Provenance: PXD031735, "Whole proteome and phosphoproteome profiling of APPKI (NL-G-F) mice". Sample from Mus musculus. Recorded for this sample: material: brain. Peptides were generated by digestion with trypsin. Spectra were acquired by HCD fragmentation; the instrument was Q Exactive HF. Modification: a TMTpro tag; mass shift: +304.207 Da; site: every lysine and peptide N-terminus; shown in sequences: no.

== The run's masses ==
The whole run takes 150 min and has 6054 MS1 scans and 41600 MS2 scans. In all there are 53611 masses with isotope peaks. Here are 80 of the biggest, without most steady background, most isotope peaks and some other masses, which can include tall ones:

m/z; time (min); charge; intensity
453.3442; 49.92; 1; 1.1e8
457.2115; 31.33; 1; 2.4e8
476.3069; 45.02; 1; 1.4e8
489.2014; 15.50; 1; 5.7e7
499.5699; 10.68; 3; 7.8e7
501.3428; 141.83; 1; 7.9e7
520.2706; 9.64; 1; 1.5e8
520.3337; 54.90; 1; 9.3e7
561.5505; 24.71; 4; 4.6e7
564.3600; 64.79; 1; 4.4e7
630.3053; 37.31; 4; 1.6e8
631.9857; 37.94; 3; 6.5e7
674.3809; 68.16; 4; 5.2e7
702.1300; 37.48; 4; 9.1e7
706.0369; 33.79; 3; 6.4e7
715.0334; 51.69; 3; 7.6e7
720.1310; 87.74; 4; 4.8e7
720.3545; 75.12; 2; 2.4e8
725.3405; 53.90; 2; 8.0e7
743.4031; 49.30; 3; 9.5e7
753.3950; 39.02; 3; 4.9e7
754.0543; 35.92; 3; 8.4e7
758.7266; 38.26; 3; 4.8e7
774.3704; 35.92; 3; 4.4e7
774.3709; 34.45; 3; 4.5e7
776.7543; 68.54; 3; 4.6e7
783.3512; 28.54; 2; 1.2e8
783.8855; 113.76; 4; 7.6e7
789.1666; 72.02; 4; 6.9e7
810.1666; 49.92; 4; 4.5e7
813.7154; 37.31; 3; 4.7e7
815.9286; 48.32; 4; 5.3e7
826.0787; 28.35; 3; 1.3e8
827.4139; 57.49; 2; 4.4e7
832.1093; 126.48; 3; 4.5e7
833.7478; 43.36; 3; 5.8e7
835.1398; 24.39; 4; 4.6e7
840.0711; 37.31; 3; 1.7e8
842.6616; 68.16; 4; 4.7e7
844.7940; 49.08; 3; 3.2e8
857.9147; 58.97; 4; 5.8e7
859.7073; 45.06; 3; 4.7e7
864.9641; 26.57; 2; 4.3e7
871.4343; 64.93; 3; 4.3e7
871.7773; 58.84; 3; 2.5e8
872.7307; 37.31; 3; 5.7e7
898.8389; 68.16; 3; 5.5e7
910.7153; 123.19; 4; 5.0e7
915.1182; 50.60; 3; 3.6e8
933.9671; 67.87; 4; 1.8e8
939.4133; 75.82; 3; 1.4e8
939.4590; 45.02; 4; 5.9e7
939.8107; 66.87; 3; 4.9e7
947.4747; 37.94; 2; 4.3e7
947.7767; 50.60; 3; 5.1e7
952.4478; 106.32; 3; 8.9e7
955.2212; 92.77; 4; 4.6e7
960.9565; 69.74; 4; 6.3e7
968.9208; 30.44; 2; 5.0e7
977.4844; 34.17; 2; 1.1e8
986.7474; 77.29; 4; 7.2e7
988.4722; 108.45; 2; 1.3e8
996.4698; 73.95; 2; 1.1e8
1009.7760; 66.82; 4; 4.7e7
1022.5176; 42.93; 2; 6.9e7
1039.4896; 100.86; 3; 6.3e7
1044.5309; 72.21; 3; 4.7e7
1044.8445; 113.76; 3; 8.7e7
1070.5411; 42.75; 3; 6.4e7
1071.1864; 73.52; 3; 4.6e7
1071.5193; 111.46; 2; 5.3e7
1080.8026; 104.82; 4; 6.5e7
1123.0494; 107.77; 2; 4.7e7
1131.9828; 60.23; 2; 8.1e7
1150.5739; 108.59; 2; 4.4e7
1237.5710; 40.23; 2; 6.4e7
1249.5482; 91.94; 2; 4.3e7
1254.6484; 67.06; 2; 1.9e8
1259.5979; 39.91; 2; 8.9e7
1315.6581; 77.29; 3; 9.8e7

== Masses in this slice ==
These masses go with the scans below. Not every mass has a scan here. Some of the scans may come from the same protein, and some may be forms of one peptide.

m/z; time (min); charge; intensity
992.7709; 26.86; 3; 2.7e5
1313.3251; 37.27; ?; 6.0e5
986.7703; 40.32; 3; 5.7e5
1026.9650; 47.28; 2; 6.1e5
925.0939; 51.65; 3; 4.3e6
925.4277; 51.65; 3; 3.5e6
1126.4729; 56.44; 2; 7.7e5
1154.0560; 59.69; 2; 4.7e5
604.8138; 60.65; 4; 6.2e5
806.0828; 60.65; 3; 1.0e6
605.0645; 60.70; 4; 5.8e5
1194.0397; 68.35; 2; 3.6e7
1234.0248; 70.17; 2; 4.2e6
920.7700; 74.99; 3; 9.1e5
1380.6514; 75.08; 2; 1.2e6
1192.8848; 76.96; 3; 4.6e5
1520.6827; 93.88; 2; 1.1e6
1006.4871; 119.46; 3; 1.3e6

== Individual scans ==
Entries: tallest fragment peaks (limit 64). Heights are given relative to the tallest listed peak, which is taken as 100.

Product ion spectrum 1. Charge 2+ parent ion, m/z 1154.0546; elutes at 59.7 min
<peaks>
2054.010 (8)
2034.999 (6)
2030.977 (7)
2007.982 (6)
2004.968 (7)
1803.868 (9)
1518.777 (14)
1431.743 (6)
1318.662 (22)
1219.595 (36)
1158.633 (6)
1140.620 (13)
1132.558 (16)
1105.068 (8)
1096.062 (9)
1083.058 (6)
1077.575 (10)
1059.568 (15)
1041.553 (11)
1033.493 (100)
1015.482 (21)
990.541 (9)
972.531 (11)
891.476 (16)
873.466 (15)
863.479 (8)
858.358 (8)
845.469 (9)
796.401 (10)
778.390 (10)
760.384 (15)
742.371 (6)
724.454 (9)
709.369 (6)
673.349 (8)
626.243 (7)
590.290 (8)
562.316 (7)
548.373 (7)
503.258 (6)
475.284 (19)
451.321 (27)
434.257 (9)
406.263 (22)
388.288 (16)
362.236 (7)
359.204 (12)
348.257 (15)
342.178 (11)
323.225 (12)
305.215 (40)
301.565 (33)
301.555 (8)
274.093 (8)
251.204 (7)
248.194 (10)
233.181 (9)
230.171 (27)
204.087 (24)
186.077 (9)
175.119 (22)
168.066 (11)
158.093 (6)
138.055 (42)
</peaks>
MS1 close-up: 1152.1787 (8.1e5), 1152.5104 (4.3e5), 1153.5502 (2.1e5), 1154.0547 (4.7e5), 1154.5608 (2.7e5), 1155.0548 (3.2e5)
Candidate peptides: {"TS[+79.9663]SESIVSVPASSTSGSPSR": "fair", "TSS[+79.9663]ESIVSVPASSTSGSPSR": "speculative", "TSSES[+79.9663]IVSVPASSTSGSPSR": "speculative"}
Too few site-determining ions to place the modification firmly.
Protein: Actin-binding LIM protein 2 (Ablim2, Q8BL65)
Ions assigned, assuming the first: 158.093 y1-17, 175.119 y1, 305.215 whole tag, 342.178 y3-17, 359.204 y3, 406.263 b1, 475.284 b2-98, 503.258 y5, 562.316 b3-98, 590.290 y6, 778.390 b5-98, 858.358 b5-18, 891.476 b6-98, 990.541 b7-98, 1015.482 y11-18, 1033.493 y11, 1077.575 b8-98, 1105.068 precursor-98^2, 1132.558 y12, 1219.595 y13, 1318.662 y14, 1431.743 y15, 1518.777 y16, 1803.868 y19-98

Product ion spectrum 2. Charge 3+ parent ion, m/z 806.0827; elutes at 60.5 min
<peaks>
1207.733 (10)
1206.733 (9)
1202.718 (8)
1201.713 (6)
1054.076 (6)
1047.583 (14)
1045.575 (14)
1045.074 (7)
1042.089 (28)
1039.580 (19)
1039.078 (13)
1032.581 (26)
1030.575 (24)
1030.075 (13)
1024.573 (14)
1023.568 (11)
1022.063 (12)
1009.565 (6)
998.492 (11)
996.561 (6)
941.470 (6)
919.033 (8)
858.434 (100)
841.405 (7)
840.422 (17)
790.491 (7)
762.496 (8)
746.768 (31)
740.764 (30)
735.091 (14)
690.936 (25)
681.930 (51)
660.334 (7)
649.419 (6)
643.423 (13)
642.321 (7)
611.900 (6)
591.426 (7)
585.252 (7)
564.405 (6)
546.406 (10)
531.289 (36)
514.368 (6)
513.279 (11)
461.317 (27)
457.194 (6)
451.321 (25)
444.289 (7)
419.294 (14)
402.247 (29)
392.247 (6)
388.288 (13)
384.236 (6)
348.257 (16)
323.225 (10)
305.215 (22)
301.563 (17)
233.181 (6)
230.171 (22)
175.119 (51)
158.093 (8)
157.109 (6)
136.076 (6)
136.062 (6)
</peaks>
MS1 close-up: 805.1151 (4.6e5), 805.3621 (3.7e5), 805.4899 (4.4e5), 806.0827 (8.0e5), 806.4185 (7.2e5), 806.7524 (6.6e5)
Candidate peptides: {"RIS[+79.9663]FKGT[+79.9663]PTEEQVR": "good"}
Protein: RasGAP-activating-like protein 1 (Rasal1, Q9Z268)
Ions assigned: 157.109 y1-18, 158.093 y1-17, 175.119 y1, 305.215 whole tag, 384.236 y3-18, 402.247 y3, 457.194 int. PTEE, 461.317 b1, 513.279 y4-18, 531.289 y4, 546.406 a2, 585.252 int. PTEEQ, 611.900 b5-98^2, 642.321 y5-18, 643.423 b3-98, 660.334 y5, 790.491 b4-98, 840.422 y7-18, 841.405 y7-17, 858.434 y7, 941.470 y8-98, 998.492 y9-98

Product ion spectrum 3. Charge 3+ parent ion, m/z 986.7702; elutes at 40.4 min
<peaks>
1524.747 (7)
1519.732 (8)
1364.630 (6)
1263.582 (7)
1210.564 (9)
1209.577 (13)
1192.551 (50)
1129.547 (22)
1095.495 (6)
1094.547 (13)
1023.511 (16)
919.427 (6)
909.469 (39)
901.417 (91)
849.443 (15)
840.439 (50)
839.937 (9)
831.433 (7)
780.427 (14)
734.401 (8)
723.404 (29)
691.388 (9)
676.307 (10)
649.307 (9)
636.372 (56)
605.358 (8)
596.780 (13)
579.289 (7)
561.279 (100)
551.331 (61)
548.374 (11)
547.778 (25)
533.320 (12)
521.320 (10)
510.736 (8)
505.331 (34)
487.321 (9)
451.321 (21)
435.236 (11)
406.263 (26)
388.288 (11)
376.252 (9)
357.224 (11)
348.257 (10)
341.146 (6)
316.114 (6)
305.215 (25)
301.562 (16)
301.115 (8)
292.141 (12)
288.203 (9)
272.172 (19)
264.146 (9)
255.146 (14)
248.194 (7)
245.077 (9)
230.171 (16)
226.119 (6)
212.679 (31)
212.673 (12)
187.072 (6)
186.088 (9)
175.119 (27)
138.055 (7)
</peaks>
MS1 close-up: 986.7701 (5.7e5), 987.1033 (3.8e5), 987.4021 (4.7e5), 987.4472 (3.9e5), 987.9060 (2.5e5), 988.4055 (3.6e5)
Candidate peptides: {"TVMSGENADEASTAPGHPQDGS[+79.9663]YPR": "firm"}
Protein: Potassium voltage-gated channel subfamily A member 1 (Kcna1, P16388)
Ions assigned: 175.119 y1, 186.088 int. NA, 187.072 int. GE, 226.119 int. PQ, 245.077 int. DE, 255.146 y2-17, 272.172 y2, 292.141 int. PGH, 301.115 int. GEN, 305.215 whole tag, 316.114 int. ADE, 341.146 int. PQD, 406.263 b1, 435.236 y3, 487.321 b2-18, 505.331 b2, 561.279 y5-98, 596.780 y11-98^2, 636.372 b3, 676.307 y6-98, 723.404 b4, 780.427 b5, 901.417 y8-98, 909.469 b6, 1023.511 b7, 1094.547 b8, 1095.495 y10-98, 1192.551 b9-17, 1209.577 b9, 1263.582 y12-98, 1364.630 y13-98

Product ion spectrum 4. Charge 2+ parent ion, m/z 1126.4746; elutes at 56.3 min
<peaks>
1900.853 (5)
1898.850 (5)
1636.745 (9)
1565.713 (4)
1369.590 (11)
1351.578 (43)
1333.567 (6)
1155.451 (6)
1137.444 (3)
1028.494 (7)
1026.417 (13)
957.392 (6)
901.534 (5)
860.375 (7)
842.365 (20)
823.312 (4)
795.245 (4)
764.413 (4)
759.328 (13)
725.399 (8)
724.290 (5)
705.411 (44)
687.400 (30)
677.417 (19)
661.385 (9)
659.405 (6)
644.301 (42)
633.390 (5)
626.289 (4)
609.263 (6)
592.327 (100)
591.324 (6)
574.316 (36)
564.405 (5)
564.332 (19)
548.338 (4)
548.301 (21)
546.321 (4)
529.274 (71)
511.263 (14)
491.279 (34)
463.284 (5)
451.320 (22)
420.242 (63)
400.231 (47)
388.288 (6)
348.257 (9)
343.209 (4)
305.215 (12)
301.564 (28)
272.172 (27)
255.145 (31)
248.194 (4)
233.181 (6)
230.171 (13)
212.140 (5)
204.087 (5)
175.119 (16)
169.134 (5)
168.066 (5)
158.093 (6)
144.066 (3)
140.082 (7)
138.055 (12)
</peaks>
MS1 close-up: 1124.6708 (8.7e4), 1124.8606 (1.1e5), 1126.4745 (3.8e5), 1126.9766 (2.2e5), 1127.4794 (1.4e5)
Candidate peptides: {"DATIPVES[+79.9663]DT[+79.9663]DDEGAPR": "firm"}
Protein: 60S ribosomal export protein NMD3 (Nmd3, Q99L48)
Ions assigned: 158.093 y1-17, 175.119 y1, 255.145 y2-17, 272.172 y2, 305.215 whole tag, 343.209 y3, 400.231 y4, 420.242 b1, 463.284 a2, 491.279 b2, 511.263 y5-18, 529.274 y5, 564.332 a3, 574.316 b3-18, 592.327 b3, 626.289 y6-18, 644.301 y6, 677.417 a4, 687.400 b4-18, 705.411 b4, 759.328 y7, 842.365 y8-98, 901.534 b6, 957.392 y9-98

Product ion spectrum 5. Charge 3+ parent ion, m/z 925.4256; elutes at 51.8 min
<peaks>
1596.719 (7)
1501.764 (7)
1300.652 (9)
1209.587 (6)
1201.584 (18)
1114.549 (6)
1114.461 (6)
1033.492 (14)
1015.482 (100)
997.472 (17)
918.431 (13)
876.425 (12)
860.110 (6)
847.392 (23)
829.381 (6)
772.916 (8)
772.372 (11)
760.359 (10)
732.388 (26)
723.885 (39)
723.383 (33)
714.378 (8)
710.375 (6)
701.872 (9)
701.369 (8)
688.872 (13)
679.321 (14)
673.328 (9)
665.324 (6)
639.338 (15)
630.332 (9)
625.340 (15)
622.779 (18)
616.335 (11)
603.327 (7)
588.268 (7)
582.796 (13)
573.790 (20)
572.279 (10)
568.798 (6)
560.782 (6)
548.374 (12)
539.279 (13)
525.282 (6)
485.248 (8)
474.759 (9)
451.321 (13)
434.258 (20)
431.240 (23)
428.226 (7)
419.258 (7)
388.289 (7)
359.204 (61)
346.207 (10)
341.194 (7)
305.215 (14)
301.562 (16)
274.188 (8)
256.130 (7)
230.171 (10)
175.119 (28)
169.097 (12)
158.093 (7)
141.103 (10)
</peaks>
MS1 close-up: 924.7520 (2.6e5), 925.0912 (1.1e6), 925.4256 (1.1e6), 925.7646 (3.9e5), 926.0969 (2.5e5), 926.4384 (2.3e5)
Candidate peptides: {"ETRTS[+79.9663]SESIVSVPASSTSGS[+79.9663]PSR at M+1": "tentative", "ETRT[+79.9663]SSESIVSVPASSTSGS[+79.9663]PSR at M+1": "speculative"}
Too few site-determining ions to place the modification firmly.
Protein: Actin-binding LIM protein 2 (Ablim2, Q8BL65), if the peptide is right
Ions assigned, assuming the first: 141.103 int. PA-28, 158.093 y1-17, 169.097 int. PA, 175.119 y1, 256.130 int. PAS, 305.215 whole tag, 341.194 y3-18, 346.207 b3^2, 359.204 y3, 428.226 y4-98, 431.240 b5-98^2, 434.258 b1, 474.759 b6-98^2, 485.248 y5-98, 539.279 b7-98^2, 572.279 y6-98, 582.796 b8-98^2, 588.268 b7^2, 622.779 b8-18^2, 639.338 b9-98^2, 673.328 y7-98, 679.321 b9-18^2, 688.872 b10-98^2, 732.388 b11-98^2, 760.359 y8-98, 772.372 b11-18^2, 847.392 y9-98, 918.431 y10-98, 1015.482 y11-98, 1114.549 y12-98, 1201.584 y13-98, 1300.652 y14-98

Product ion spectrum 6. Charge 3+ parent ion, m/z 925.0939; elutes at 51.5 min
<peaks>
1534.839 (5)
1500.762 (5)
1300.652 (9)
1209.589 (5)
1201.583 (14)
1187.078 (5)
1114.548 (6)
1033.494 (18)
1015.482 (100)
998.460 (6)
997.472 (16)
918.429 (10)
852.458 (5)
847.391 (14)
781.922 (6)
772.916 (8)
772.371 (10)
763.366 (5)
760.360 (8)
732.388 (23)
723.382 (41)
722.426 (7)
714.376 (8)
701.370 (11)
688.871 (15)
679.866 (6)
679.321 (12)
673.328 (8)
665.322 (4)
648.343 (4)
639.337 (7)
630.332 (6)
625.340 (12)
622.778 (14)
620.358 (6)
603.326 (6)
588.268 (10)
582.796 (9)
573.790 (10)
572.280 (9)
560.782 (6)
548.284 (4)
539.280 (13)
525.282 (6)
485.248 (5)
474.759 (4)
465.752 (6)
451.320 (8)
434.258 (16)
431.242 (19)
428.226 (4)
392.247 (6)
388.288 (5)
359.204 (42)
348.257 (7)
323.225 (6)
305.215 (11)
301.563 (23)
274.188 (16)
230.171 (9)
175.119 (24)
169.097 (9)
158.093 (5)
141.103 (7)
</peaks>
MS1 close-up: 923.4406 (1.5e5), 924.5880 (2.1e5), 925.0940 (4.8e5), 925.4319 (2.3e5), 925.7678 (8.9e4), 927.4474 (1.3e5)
Candidate peptides: {"ETRTS[+79.9663]SESIVSVPASSTSGS[+79.9663]PSR": "tentative", "ET[+79.9663]RTSSESIVSVPASSTSGS[+79.9663]PSR": "speculative", "ETRT[+79.9663]SSESIVSVPASSTSGS[+79.9663]PSR": "speculative"}
Too few site-determining ions to place the modification firmly.
Protein: Actin-binding LIM protein 2 (Ablim2, Q8BL65)
Ions assigned, assuming the first: 141.103 int. PA-28, 158.093 y1-17, 169.097 int. PA, 175.119 y1, 305.215 whole tag, 359.204 y3, 428.226 y4-98, 431.242 b5-98^2, 434.258 b1, 474.759 b6-98^2, 485.248 y5-98, 539.280 b7-98^2, 572.280 y6-98, 582.796 b8-98^2, 588.268 b7^2, 622.778 b8-18^2, 639.337 b9-98^2, 673.328 y7-98, 679.321 b9-18^2, 688.871 b10-98^2, 732.388 b11-98^2, 760.360 y8-98, 772.371 b11-18^2, 781.922 b12-98^2, 847.391 y9-98, 918.429 y10-98, 1015.482 y11-98, 1114.548 y12-98, 1201.583 y13-98, 1300.652 y14-98, 1500.762 y16-98

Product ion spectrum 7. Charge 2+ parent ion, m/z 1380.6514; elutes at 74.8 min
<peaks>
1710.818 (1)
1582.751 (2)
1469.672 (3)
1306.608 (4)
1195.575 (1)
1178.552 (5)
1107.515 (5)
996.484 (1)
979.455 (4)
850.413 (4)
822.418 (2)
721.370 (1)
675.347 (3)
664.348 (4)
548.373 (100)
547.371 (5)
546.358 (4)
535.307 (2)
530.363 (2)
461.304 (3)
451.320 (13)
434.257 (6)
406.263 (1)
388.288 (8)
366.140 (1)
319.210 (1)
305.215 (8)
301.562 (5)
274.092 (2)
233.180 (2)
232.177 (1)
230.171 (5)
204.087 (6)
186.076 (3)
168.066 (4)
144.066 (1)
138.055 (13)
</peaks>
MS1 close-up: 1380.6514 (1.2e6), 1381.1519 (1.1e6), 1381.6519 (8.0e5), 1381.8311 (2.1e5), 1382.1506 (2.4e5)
Candidate peptides: {"ETEGEEQAQLLHVSSPNLASDSD": "good"}
Protein: Potassium voltage-gated channel subfamily A member 1 (Kcna1, P16388)
Ions assigned: 305.215 whole tag, 406.263 a1, 434.257 b1, 535.307 b2, 664.348 b3, 721.370 b4, 822.418 a5, 850.413 b5, 979.455 b6, 1107.515 b7, 1178.552 b8, 1306.608 b9

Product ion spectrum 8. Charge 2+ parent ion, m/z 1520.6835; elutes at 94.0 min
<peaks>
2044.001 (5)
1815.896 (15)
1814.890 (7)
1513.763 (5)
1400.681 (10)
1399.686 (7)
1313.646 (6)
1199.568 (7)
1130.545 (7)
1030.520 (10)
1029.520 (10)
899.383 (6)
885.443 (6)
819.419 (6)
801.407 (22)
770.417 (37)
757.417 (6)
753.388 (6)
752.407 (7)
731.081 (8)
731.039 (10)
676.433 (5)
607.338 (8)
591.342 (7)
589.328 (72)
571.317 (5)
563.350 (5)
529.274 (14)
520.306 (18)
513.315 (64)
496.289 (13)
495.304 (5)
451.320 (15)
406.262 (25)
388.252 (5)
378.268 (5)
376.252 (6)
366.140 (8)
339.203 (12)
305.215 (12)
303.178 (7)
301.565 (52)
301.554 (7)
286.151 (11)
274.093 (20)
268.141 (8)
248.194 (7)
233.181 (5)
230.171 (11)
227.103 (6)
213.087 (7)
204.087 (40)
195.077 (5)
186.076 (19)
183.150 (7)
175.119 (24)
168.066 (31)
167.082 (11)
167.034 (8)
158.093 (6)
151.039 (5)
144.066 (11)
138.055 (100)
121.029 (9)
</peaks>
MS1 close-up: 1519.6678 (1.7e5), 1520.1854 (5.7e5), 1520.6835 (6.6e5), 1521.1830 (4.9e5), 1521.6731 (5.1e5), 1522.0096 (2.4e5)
Candidate peptides: {"TNS[+79.9663]PDLDSQSLSLS[+79.9663]SGTDQEPLQR at M+1": "fair", "TNS[+79.9663]PDLDSQSLS[+79.9663]LSSGTDQEPLQR at M+1": "speculative", "TNS[+79.9663]PDLDS[+79.9663]QSLSLSSGTDQEPLQR at M+1": "speculative"}
Too few site-determining ions to place the modification firmly.
Protein: Actin-binding LIM protein 2 (Ablim2, Q8BL65)
Ions assigned, assuming the first: 158.093 y1-17, 175.119 y1, 286.151 y2-17, 303.178 y2, 305.215 whole tag, 339.203 int. PLQ, 378.268 a1, 406.262 b1, 495.304 y4-18, 496.289 y4-17, 513.315 y4, 520.306 b2, 589.328 b3-98, 752.407 y6-18, 753.388 y6-17, 770.417 y6, 801.407 b5-98, 885.443 y7, 899.383 b5, 1029.520 b7-98, 1030.520 b7-98 iso1, 1130.545 y10, 1199.568 y11-98, 1399.686 y13-98, 1400.681 y13-98 iso1, 1814.890 y17-98, 1815.896 y17-98 iso1

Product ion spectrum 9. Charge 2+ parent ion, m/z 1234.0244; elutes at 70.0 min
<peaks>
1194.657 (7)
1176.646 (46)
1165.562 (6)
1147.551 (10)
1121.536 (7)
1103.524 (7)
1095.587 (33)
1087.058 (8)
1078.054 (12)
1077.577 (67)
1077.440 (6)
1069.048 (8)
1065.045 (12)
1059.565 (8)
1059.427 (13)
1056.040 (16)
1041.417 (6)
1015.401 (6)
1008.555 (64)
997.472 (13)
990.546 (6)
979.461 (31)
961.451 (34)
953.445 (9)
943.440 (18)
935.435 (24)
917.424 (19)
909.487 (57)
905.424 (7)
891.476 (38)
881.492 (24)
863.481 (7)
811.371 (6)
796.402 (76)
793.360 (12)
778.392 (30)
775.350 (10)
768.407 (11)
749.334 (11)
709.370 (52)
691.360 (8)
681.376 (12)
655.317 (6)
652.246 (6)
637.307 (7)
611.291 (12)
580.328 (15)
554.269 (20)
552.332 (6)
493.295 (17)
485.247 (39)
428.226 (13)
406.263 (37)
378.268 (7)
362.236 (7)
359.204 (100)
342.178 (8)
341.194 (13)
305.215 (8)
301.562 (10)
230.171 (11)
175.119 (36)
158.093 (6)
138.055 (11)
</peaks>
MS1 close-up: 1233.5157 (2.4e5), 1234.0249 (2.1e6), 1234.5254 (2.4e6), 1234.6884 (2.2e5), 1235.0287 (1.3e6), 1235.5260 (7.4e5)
Candidate peptides: {"TSSESIVSVPAS[+79.9663]STS[+79.9663]GS[+79.9663]PSR": "tentative", "TSSESIVSVPASS[+79.9663]TS[+79.9663]GS[+79.9663]PSR": "tentative"}
Too few site-determining ions to place the modification firmly.
Protein: Actin-binding LIM protein 2 (Ablim2, Q8BL65)
Ions assigned, assuming the first: 158.093 y1-17, 175.119 y1, 305.215 whole tag, 341.194 y3-18, 342.178 y3-17, 359.204 y3, 378.268 a1, 406.263 b1, 428.226 y4-98, 485.247 y5-98, 493.295 b2, 552.332 a3, 580.328 b3, 652.246 y6-98, 681.376 a4, 691.360 b4-18, 709.370 b4, 768.407 a5, 778.392 b5-18, 796.402 b5, 881.492 a6, 891.476 b6-18, 909.487 b6, 990.546 b7-18, 1008.555 b7, 1077.577 b8-18, 1095.587 b8, 1176.646 b9-18, 1194.657 b9

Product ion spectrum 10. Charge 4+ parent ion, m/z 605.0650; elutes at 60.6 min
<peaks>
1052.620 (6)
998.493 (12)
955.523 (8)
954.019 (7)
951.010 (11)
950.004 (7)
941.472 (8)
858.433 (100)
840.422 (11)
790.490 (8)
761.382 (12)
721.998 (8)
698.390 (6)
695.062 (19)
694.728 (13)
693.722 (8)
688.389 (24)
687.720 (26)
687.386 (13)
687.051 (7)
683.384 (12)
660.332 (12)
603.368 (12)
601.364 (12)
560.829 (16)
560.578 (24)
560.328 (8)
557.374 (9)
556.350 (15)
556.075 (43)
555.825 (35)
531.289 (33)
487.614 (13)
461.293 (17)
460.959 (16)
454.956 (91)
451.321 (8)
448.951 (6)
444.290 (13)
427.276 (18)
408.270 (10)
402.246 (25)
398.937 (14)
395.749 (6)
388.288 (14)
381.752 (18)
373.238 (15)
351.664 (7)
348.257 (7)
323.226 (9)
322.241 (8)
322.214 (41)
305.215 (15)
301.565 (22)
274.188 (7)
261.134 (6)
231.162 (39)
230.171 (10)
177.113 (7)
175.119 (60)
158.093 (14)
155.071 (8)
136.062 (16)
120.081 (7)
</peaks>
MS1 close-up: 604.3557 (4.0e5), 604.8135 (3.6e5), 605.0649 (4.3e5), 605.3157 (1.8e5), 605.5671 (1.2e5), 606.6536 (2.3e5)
Candidate peptides: {"RIS[+79.9663]FKGT[+79.9663]PTEEQVR at M+1": "firm"}
Protein: RasGAP-activating-like protein 1 (Rasal1, Q9Z268)
Ions assigned: 120.081 imm. F, 158.093 y1-17, 175.119 y1, 231.162 b1^2, 274.188 y2, 305.215 whole tag, 322.214 b3-98^2, 395.749 b4-98^2, 402.246 y3, 531.289 y4, 557.374 b2-17, 660.332 y5, 761.382 y6, 790.490 b4-98, 840.422 y7-18, 858.433 y7, 941.472 y8-98, 998.493 y9-98

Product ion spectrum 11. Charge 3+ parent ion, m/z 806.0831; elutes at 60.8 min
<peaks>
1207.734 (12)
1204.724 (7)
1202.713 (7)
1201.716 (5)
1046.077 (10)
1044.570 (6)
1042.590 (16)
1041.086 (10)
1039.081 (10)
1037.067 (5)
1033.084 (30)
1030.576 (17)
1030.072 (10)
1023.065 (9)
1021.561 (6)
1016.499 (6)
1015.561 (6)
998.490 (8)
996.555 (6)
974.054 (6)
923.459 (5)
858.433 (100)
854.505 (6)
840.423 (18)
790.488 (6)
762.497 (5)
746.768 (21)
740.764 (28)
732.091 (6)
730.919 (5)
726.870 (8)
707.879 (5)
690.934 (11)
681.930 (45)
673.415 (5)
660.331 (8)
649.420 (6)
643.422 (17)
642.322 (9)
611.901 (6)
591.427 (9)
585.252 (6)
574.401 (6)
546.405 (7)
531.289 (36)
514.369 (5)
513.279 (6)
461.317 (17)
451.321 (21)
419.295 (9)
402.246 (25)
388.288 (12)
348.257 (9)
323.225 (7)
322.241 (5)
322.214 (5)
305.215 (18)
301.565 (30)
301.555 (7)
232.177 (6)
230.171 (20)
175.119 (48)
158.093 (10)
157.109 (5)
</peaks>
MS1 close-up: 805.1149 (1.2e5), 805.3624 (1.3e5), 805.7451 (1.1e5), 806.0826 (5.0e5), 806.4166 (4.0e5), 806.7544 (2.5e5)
Same precursor as scan 2 and at about the same time. Shared peaks include scan 2's b1, y1, y3, y4, y5 and y7.
Candidate peptides: {"RIS[+79.9663]FKGT[+79.9663]PTEEQVR": "firm"}
Protein: RasGAP-activating-like protein 1 (Rasal1, Q9Z268)
Ions assigned: 157.109 y1-18, 158.093 y1-17, 175.119 y1, 305.215 whole tag, 322.214 b3-98^2, 402.246 y3, 461.317 b1, 513.279 y4-18, 531.289 y4, 546.405 a2, 574.401 b2, 585.252 int. PTEEQ, 611.901 b5-98^2, 642.322 y5-18, 643.422 b3-98, 660.331 y5, 730.919 b7-98^2, 790.488 b4-98, 840.423 y7-18, 858.433 y7, 998.490 y9-98

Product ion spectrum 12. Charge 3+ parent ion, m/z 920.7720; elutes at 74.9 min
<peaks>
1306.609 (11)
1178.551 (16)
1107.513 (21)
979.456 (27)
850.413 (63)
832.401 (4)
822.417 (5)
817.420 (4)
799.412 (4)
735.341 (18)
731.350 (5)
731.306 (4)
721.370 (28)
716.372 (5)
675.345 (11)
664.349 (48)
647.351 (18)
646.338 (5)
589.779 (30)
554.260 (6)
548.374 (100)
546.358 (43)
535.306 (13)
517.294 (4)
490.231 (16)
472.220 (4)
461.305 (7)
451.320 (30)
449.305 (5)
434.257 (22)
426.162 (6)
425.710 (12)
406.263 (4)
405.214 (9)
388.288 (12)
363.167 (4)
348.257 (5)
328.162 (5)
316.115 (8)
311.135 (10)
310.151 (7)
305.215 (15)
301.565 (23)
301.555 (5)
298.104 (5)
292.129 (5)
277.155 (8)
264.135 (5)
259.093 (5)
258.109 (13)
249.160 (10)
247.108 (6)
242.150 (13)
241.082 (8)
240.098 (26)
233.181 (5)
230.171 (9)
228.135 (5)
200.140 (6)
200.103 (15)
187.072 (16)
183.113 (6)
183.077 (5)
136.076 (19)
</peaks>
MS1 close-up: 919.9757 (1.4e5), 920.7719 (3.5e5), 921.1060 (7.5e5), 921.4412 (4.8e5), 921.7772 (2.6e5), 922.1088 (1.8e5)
The same neutral mass as scan 7, in a different charge state and at about the same time. Shared peaks include scan 7's b2, b3, b4, b5, b6, b7, b8 and b9.
Candidate peptides: {"ETEGEEQAQLLHVSSPNLASDSD": "good"}
Protein: Potassium voltage-gated channel subfamily A member 1 (Kcna1, P16388)
Ions assigned: 298.104 int. EGE-18, 305.215 whole tag, 316.115 int. EGE, 328.162 int. QAQ, 406.263 a1, 434.257 b1, 517.294 b2-18, 535.306 b2, 646.338 b3-18, 664.349 b3, 721.370 b4, 822.417 a5, 832.401 b5-18, 850.413 b5, 979.456 b6, 1107.513 b7, 1178.551 b8, 1306.609 b9

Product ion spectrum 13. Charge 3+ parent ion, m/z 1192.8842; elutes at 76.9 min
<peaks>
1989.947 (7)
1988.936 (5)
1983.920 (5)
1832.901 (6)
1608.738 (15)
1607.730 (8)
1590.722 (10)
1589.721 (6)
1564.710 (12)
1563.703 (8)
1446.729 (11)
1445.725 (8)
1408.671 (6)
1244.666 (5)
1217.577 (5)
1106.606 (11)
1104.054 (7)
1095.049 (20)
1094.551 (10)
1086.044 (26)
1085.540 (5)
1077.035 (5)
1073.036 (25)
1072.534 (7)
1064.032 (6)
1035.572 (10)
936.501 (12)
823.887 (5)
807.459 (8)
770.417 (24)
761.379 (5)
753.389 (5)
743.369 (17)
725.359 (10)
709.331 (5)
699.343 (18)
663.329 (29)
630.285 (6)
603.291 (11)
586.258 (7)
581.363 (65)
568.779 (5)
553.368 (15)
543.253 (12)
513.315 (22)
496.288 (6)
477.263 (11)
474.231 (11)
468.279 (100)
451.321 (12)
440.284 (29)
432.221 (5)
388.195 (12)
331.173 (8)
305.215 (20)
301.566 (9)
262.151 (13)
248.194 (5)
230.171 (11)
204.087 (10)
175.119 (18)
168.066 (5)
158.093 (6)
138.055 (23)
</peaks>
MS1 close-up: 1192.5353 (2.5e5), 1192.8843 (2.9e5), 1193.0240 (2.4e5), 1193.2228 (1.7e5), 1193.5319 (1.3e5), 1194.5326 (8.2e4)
Candidate peptides: {"GDADT[+79.9663]RTN[+0.9840]SPDLDSQSLSLSSGTDQEPLQR at M+1": "good"}
Protein: Actin-binding LIM protein 2 (Ablim2, Q8BL65)
Ions assigned: 158.093 y1-17, 175.119 y1, 305.215 whole tag, 477.263 b2, 496.288 y4-17, 513.315 y4, 603.291 b9-98^2, 663.329 b4, 709.331 b11-98^2, 753.389 y6-17, 770.417 y6, 1217.577 y11, 1832.901 y17

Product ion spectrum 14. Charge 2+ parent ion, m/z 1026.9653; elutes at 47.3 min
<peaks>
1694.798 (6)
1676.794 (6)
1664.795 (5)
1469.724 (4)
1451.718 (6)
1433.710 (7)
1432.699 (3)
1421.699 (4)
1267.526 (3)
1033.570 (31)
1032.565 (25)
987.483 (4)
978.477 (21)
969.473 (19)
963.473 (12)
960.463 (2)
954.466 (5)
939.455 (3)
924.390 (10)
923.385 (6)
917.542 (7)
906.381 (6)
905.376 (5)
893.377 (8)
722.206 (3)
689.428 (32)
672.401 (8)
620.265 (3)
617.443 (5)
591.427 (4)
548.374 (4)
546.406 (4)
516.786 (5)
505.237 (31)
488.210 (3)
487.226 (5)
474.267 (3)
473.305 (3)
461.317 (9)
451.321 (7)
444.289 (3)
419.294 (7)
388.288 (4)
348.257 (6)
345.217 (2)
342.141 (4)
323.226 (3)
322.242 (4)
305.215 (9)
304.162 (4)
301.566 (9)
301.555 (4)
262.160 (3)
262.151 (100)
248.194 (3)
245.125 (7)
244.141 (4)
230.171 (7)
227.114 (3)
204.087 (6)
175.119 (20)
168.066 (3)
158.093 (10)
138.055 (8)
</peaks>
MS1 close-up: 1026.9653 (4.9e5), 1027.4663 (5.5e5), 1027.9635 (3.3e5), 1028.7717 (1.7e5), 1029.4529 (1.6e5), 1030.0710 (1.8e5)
Candidate peptides: {"RLDVEDS[+79.9663]SFDQDSR": "tentative", "RLDVEDSS[+79.9663]FDQDSR": "tentative"}
Too few site-determining ions to place the modification firmly.
Protein: Actin-binding LIM protein 2 (Ablim2, Q8BL65)
Ions assigned, assuming the first: 158.093 y1-17, 175.119 y1, 244.141 y2-18, 245.125 y2-17, 262.151 y2, 305.215 whole tag, 461.317 b1, 487.226 y4-18, 488.210 y4-17, 505.237 y4, 546.406 a2, 620.265 y5, 672.401 b3-17, 689.428 b3, 917.542 b5, 923.385 y8-98, 1032.565 b6, 1033.570 b6 iso1

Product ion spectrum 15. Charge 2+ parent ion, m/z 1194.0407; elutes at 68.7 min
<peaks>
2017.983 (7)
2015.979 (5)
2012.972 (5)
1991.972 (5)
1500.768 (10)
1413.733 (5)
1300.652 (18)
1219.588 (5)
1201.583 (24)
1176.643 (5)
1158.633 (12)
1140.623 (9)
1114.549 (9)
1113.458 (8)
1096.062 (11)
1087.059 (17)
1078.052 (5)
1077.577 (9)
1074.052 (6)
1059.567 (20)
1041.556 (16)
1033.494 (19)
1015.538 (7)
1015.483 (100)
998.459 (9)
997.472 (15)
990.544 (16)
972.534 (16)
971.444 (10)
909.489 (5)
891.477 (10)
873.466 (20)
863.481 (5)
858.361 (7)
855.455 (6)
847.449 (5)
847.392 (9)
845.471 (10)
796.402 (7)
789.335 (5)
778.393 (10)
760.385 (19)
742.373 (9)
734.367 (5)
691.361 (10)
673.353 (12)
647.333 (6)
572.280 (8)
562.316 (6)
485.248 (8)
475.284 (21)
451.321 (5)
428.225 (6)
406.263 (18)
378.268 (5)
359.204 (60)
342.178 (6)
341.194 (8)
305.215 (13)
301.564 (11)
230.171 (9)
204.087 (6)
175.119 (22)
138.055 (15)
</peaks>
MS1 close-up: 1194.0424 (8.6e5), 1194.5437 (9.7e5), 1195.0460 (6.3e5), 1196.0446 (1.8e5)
Candidate peptides: {"TS[+79.9663]SESIVSVPASSTSGS[+79.9663]PSR": "fair", "TSS[+79.9663]ESIVSVPASSTSGS[+79.9663]PSR": "speculative"}
Too few site-determining ions to place the modification firmly.
Protein: Actin-binding LIM protein 2 (Ablim2, Q8BL65)
Ions assigned, assuming the first: 175.119 y1, 305.215 whole tag, 341.194 y3-18, 342.178 y3-17, 359.204 y3, 378.268 a1, 406.263 b1, 428.225 y4-98, 475.284 b2-98, 485.248 y5-98, 562.316 b3-98, 572.280 y6-98, 691.361 b4-98, 778.393 b5-98, 789.335 b4, 847.392 y9-98, 858.361 b5-18, 891.477 b6-98, 971.444 b6-18, 990.544 b7-98, 1015.483 y11-98, 1077.577 b8-98, 1113.458 y11, 1114.549 y12-98, 1176.643 b9-98, 1201.583 y13-98, 1300.652 y14-98, 1413.733 y15-98, 1500.768 y16-98

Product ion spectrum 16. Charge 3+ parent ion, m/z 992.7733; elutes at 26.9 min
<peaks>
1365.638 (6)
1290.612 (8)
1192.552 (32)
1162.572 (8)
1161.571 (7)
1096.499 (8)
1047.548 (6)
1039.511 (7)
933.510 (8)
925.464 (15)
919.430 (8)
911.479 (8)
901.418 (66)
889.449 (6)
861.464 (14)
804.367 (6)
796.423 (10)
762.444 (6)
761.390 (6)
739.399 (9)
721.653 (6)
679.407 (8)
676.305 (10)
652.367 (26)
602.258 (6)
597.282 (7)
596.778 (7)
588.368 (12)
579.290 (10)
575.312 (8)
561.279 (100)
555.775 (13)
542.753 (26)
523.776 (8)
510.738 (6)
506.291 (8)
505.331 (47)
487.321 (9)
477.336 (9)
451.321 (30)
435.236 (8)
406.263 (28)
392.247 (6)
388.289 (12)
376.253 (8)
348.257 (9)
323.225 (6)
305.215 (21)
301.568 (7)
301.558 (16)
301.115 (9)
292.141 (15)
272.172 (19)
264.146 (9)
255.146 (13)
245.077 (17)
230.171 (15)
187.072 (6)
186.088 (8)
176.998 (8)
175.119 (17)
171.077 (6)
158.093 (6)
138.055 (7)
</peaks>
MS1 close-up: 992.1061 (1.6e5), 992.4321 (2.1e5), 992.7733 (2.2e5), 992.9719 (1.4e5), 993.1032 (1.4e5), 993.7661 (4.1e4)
Candidate peptides: {"TVM[+15.9949]SGENADEASTAPGHPQDGS[+79.9663]YPR at M+2": "firm"}
Protein: Potassium voltage-gated channel subfamily A member 1 (Kcna1, P16388)
Ions assigned: 158.093 y1-17, 175.119 y1, 186.088 int. NA, 187.072 int. GE, 245.077 int. DE, 255.146 y2-17, 272.172 y2, 292.141 int. PGH, 301.115 int. GEN, 305.215 whole tag, 406.263 b1, 435.236 y3, 477.336 a2, 487.321 b2-18, 505.331 b2, 561.279 y5-98, 588.368 b3-64, 596.778 y11-98^2, 597.282 y11-98^2 iso1, 652.367 b3, 676.305 y6-98, 739.399 b4, 796.423 b5, 804.367 y7-98, 861.464 b6-64, 901.418 y8-98, 925.464 b6, 1039.511 b7, 1161.571 b9-64, 1162.572 b9-64 iso1, 1192.552 y11-98, 1290.612 b10-64

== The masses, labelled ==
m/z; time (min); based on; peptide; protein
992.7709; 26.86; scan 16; TVM[+15.9949]SGENADEASTAPGHPQDGS[+79.9663]YPR at M+2; Kcna1
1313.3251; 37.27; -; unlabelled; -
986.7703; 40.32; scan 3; TVMSGENADEASTAPGHPQDGS[+79.9663]YPR; Kcna1
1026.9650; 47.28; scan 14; RLDVEDS[+79.9663]SFDQDSR (site uncertain); Ablim2
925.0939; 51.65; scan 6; ETRTS[+79.9663]SESIVSVPASSTSGS[+79.9663]PSR (site uncertain); Ablim2
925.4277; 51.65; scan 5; ETRTS[+79.9663]SESIVSVPASSTSGS[+79.9663]PSR at M+1 (only a guess); Ablim2, if the peptide is right
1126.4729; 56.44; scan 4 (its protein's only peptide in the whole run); DATIPVES[+79.9663]DT[+79.9663]DDEGAPR; Nmd3 (rests on one peptide)
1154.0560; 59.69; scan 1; TS[+79.9663]SESIVSVPASSTSGSPSR (site uncertain); Ablim2
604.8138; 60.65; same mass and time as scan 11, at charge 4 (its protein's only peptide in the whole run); RIS[+79.9663]FKGT[+79.9663]PTEEQVR; Rasal1 (rests on one peptide)
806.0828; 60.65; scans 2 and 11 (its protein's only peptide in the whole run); RIS[+79.9663]FKGT[+79.9663]PTEEQVR; Rasal1 (rests on one peptide)
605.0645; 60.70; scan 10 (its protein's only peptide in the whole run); RIS[+79.9663]FKGT[+79.9663]PTEEQVR at M+1; Rasal1 (rests on one peptide)
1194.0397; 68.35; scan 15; TS[+79.9663]SESIVSVPASSTSGS[+79.9663]PSR (site uncertain); Ablim2
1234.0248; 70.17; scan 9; TSSESIVSVPAS[+79.9663]STS[+79.9663]GS[+79.9663]PSR (site uncertain); Ablim2
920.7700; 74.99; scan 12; ETEGEEQAQLLHVSSPNLASDSD; Kcna1
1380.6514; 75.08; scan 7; ETEGEEQAQLLHVSSPNLASDSD; Kcna1
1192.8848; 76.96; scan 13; GDADT[+79.9663]RTN[+0.9840]SPDLDSQSLSLSSGTDQEPLQR at M+1; Ablim2
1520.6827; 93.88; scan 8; TNS[+79.9663]PDLDSQSLSLS[+79.9663]SGTDQEPLQR at M+1 (site uncertain); Ablim2
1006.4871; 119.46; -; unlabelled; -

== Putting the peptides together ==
- Scans 1, 6, 8, 9, 13, 14 and 15: 5 peptides of Actin-binding LIM protein 2 (Ablim2, Q8BL65). These scans cover residues 275-297, 446-459 and 469-498 of its 612 residues. Scan 5 may belong here too.
- Scans 3, 7, 12 and 16: 2 peptides of Potassium voltage-gated channel subfamily A member 1 (Kcna1, P16388). These scans cover residues 2-26 and 418-440 of its 495 residues.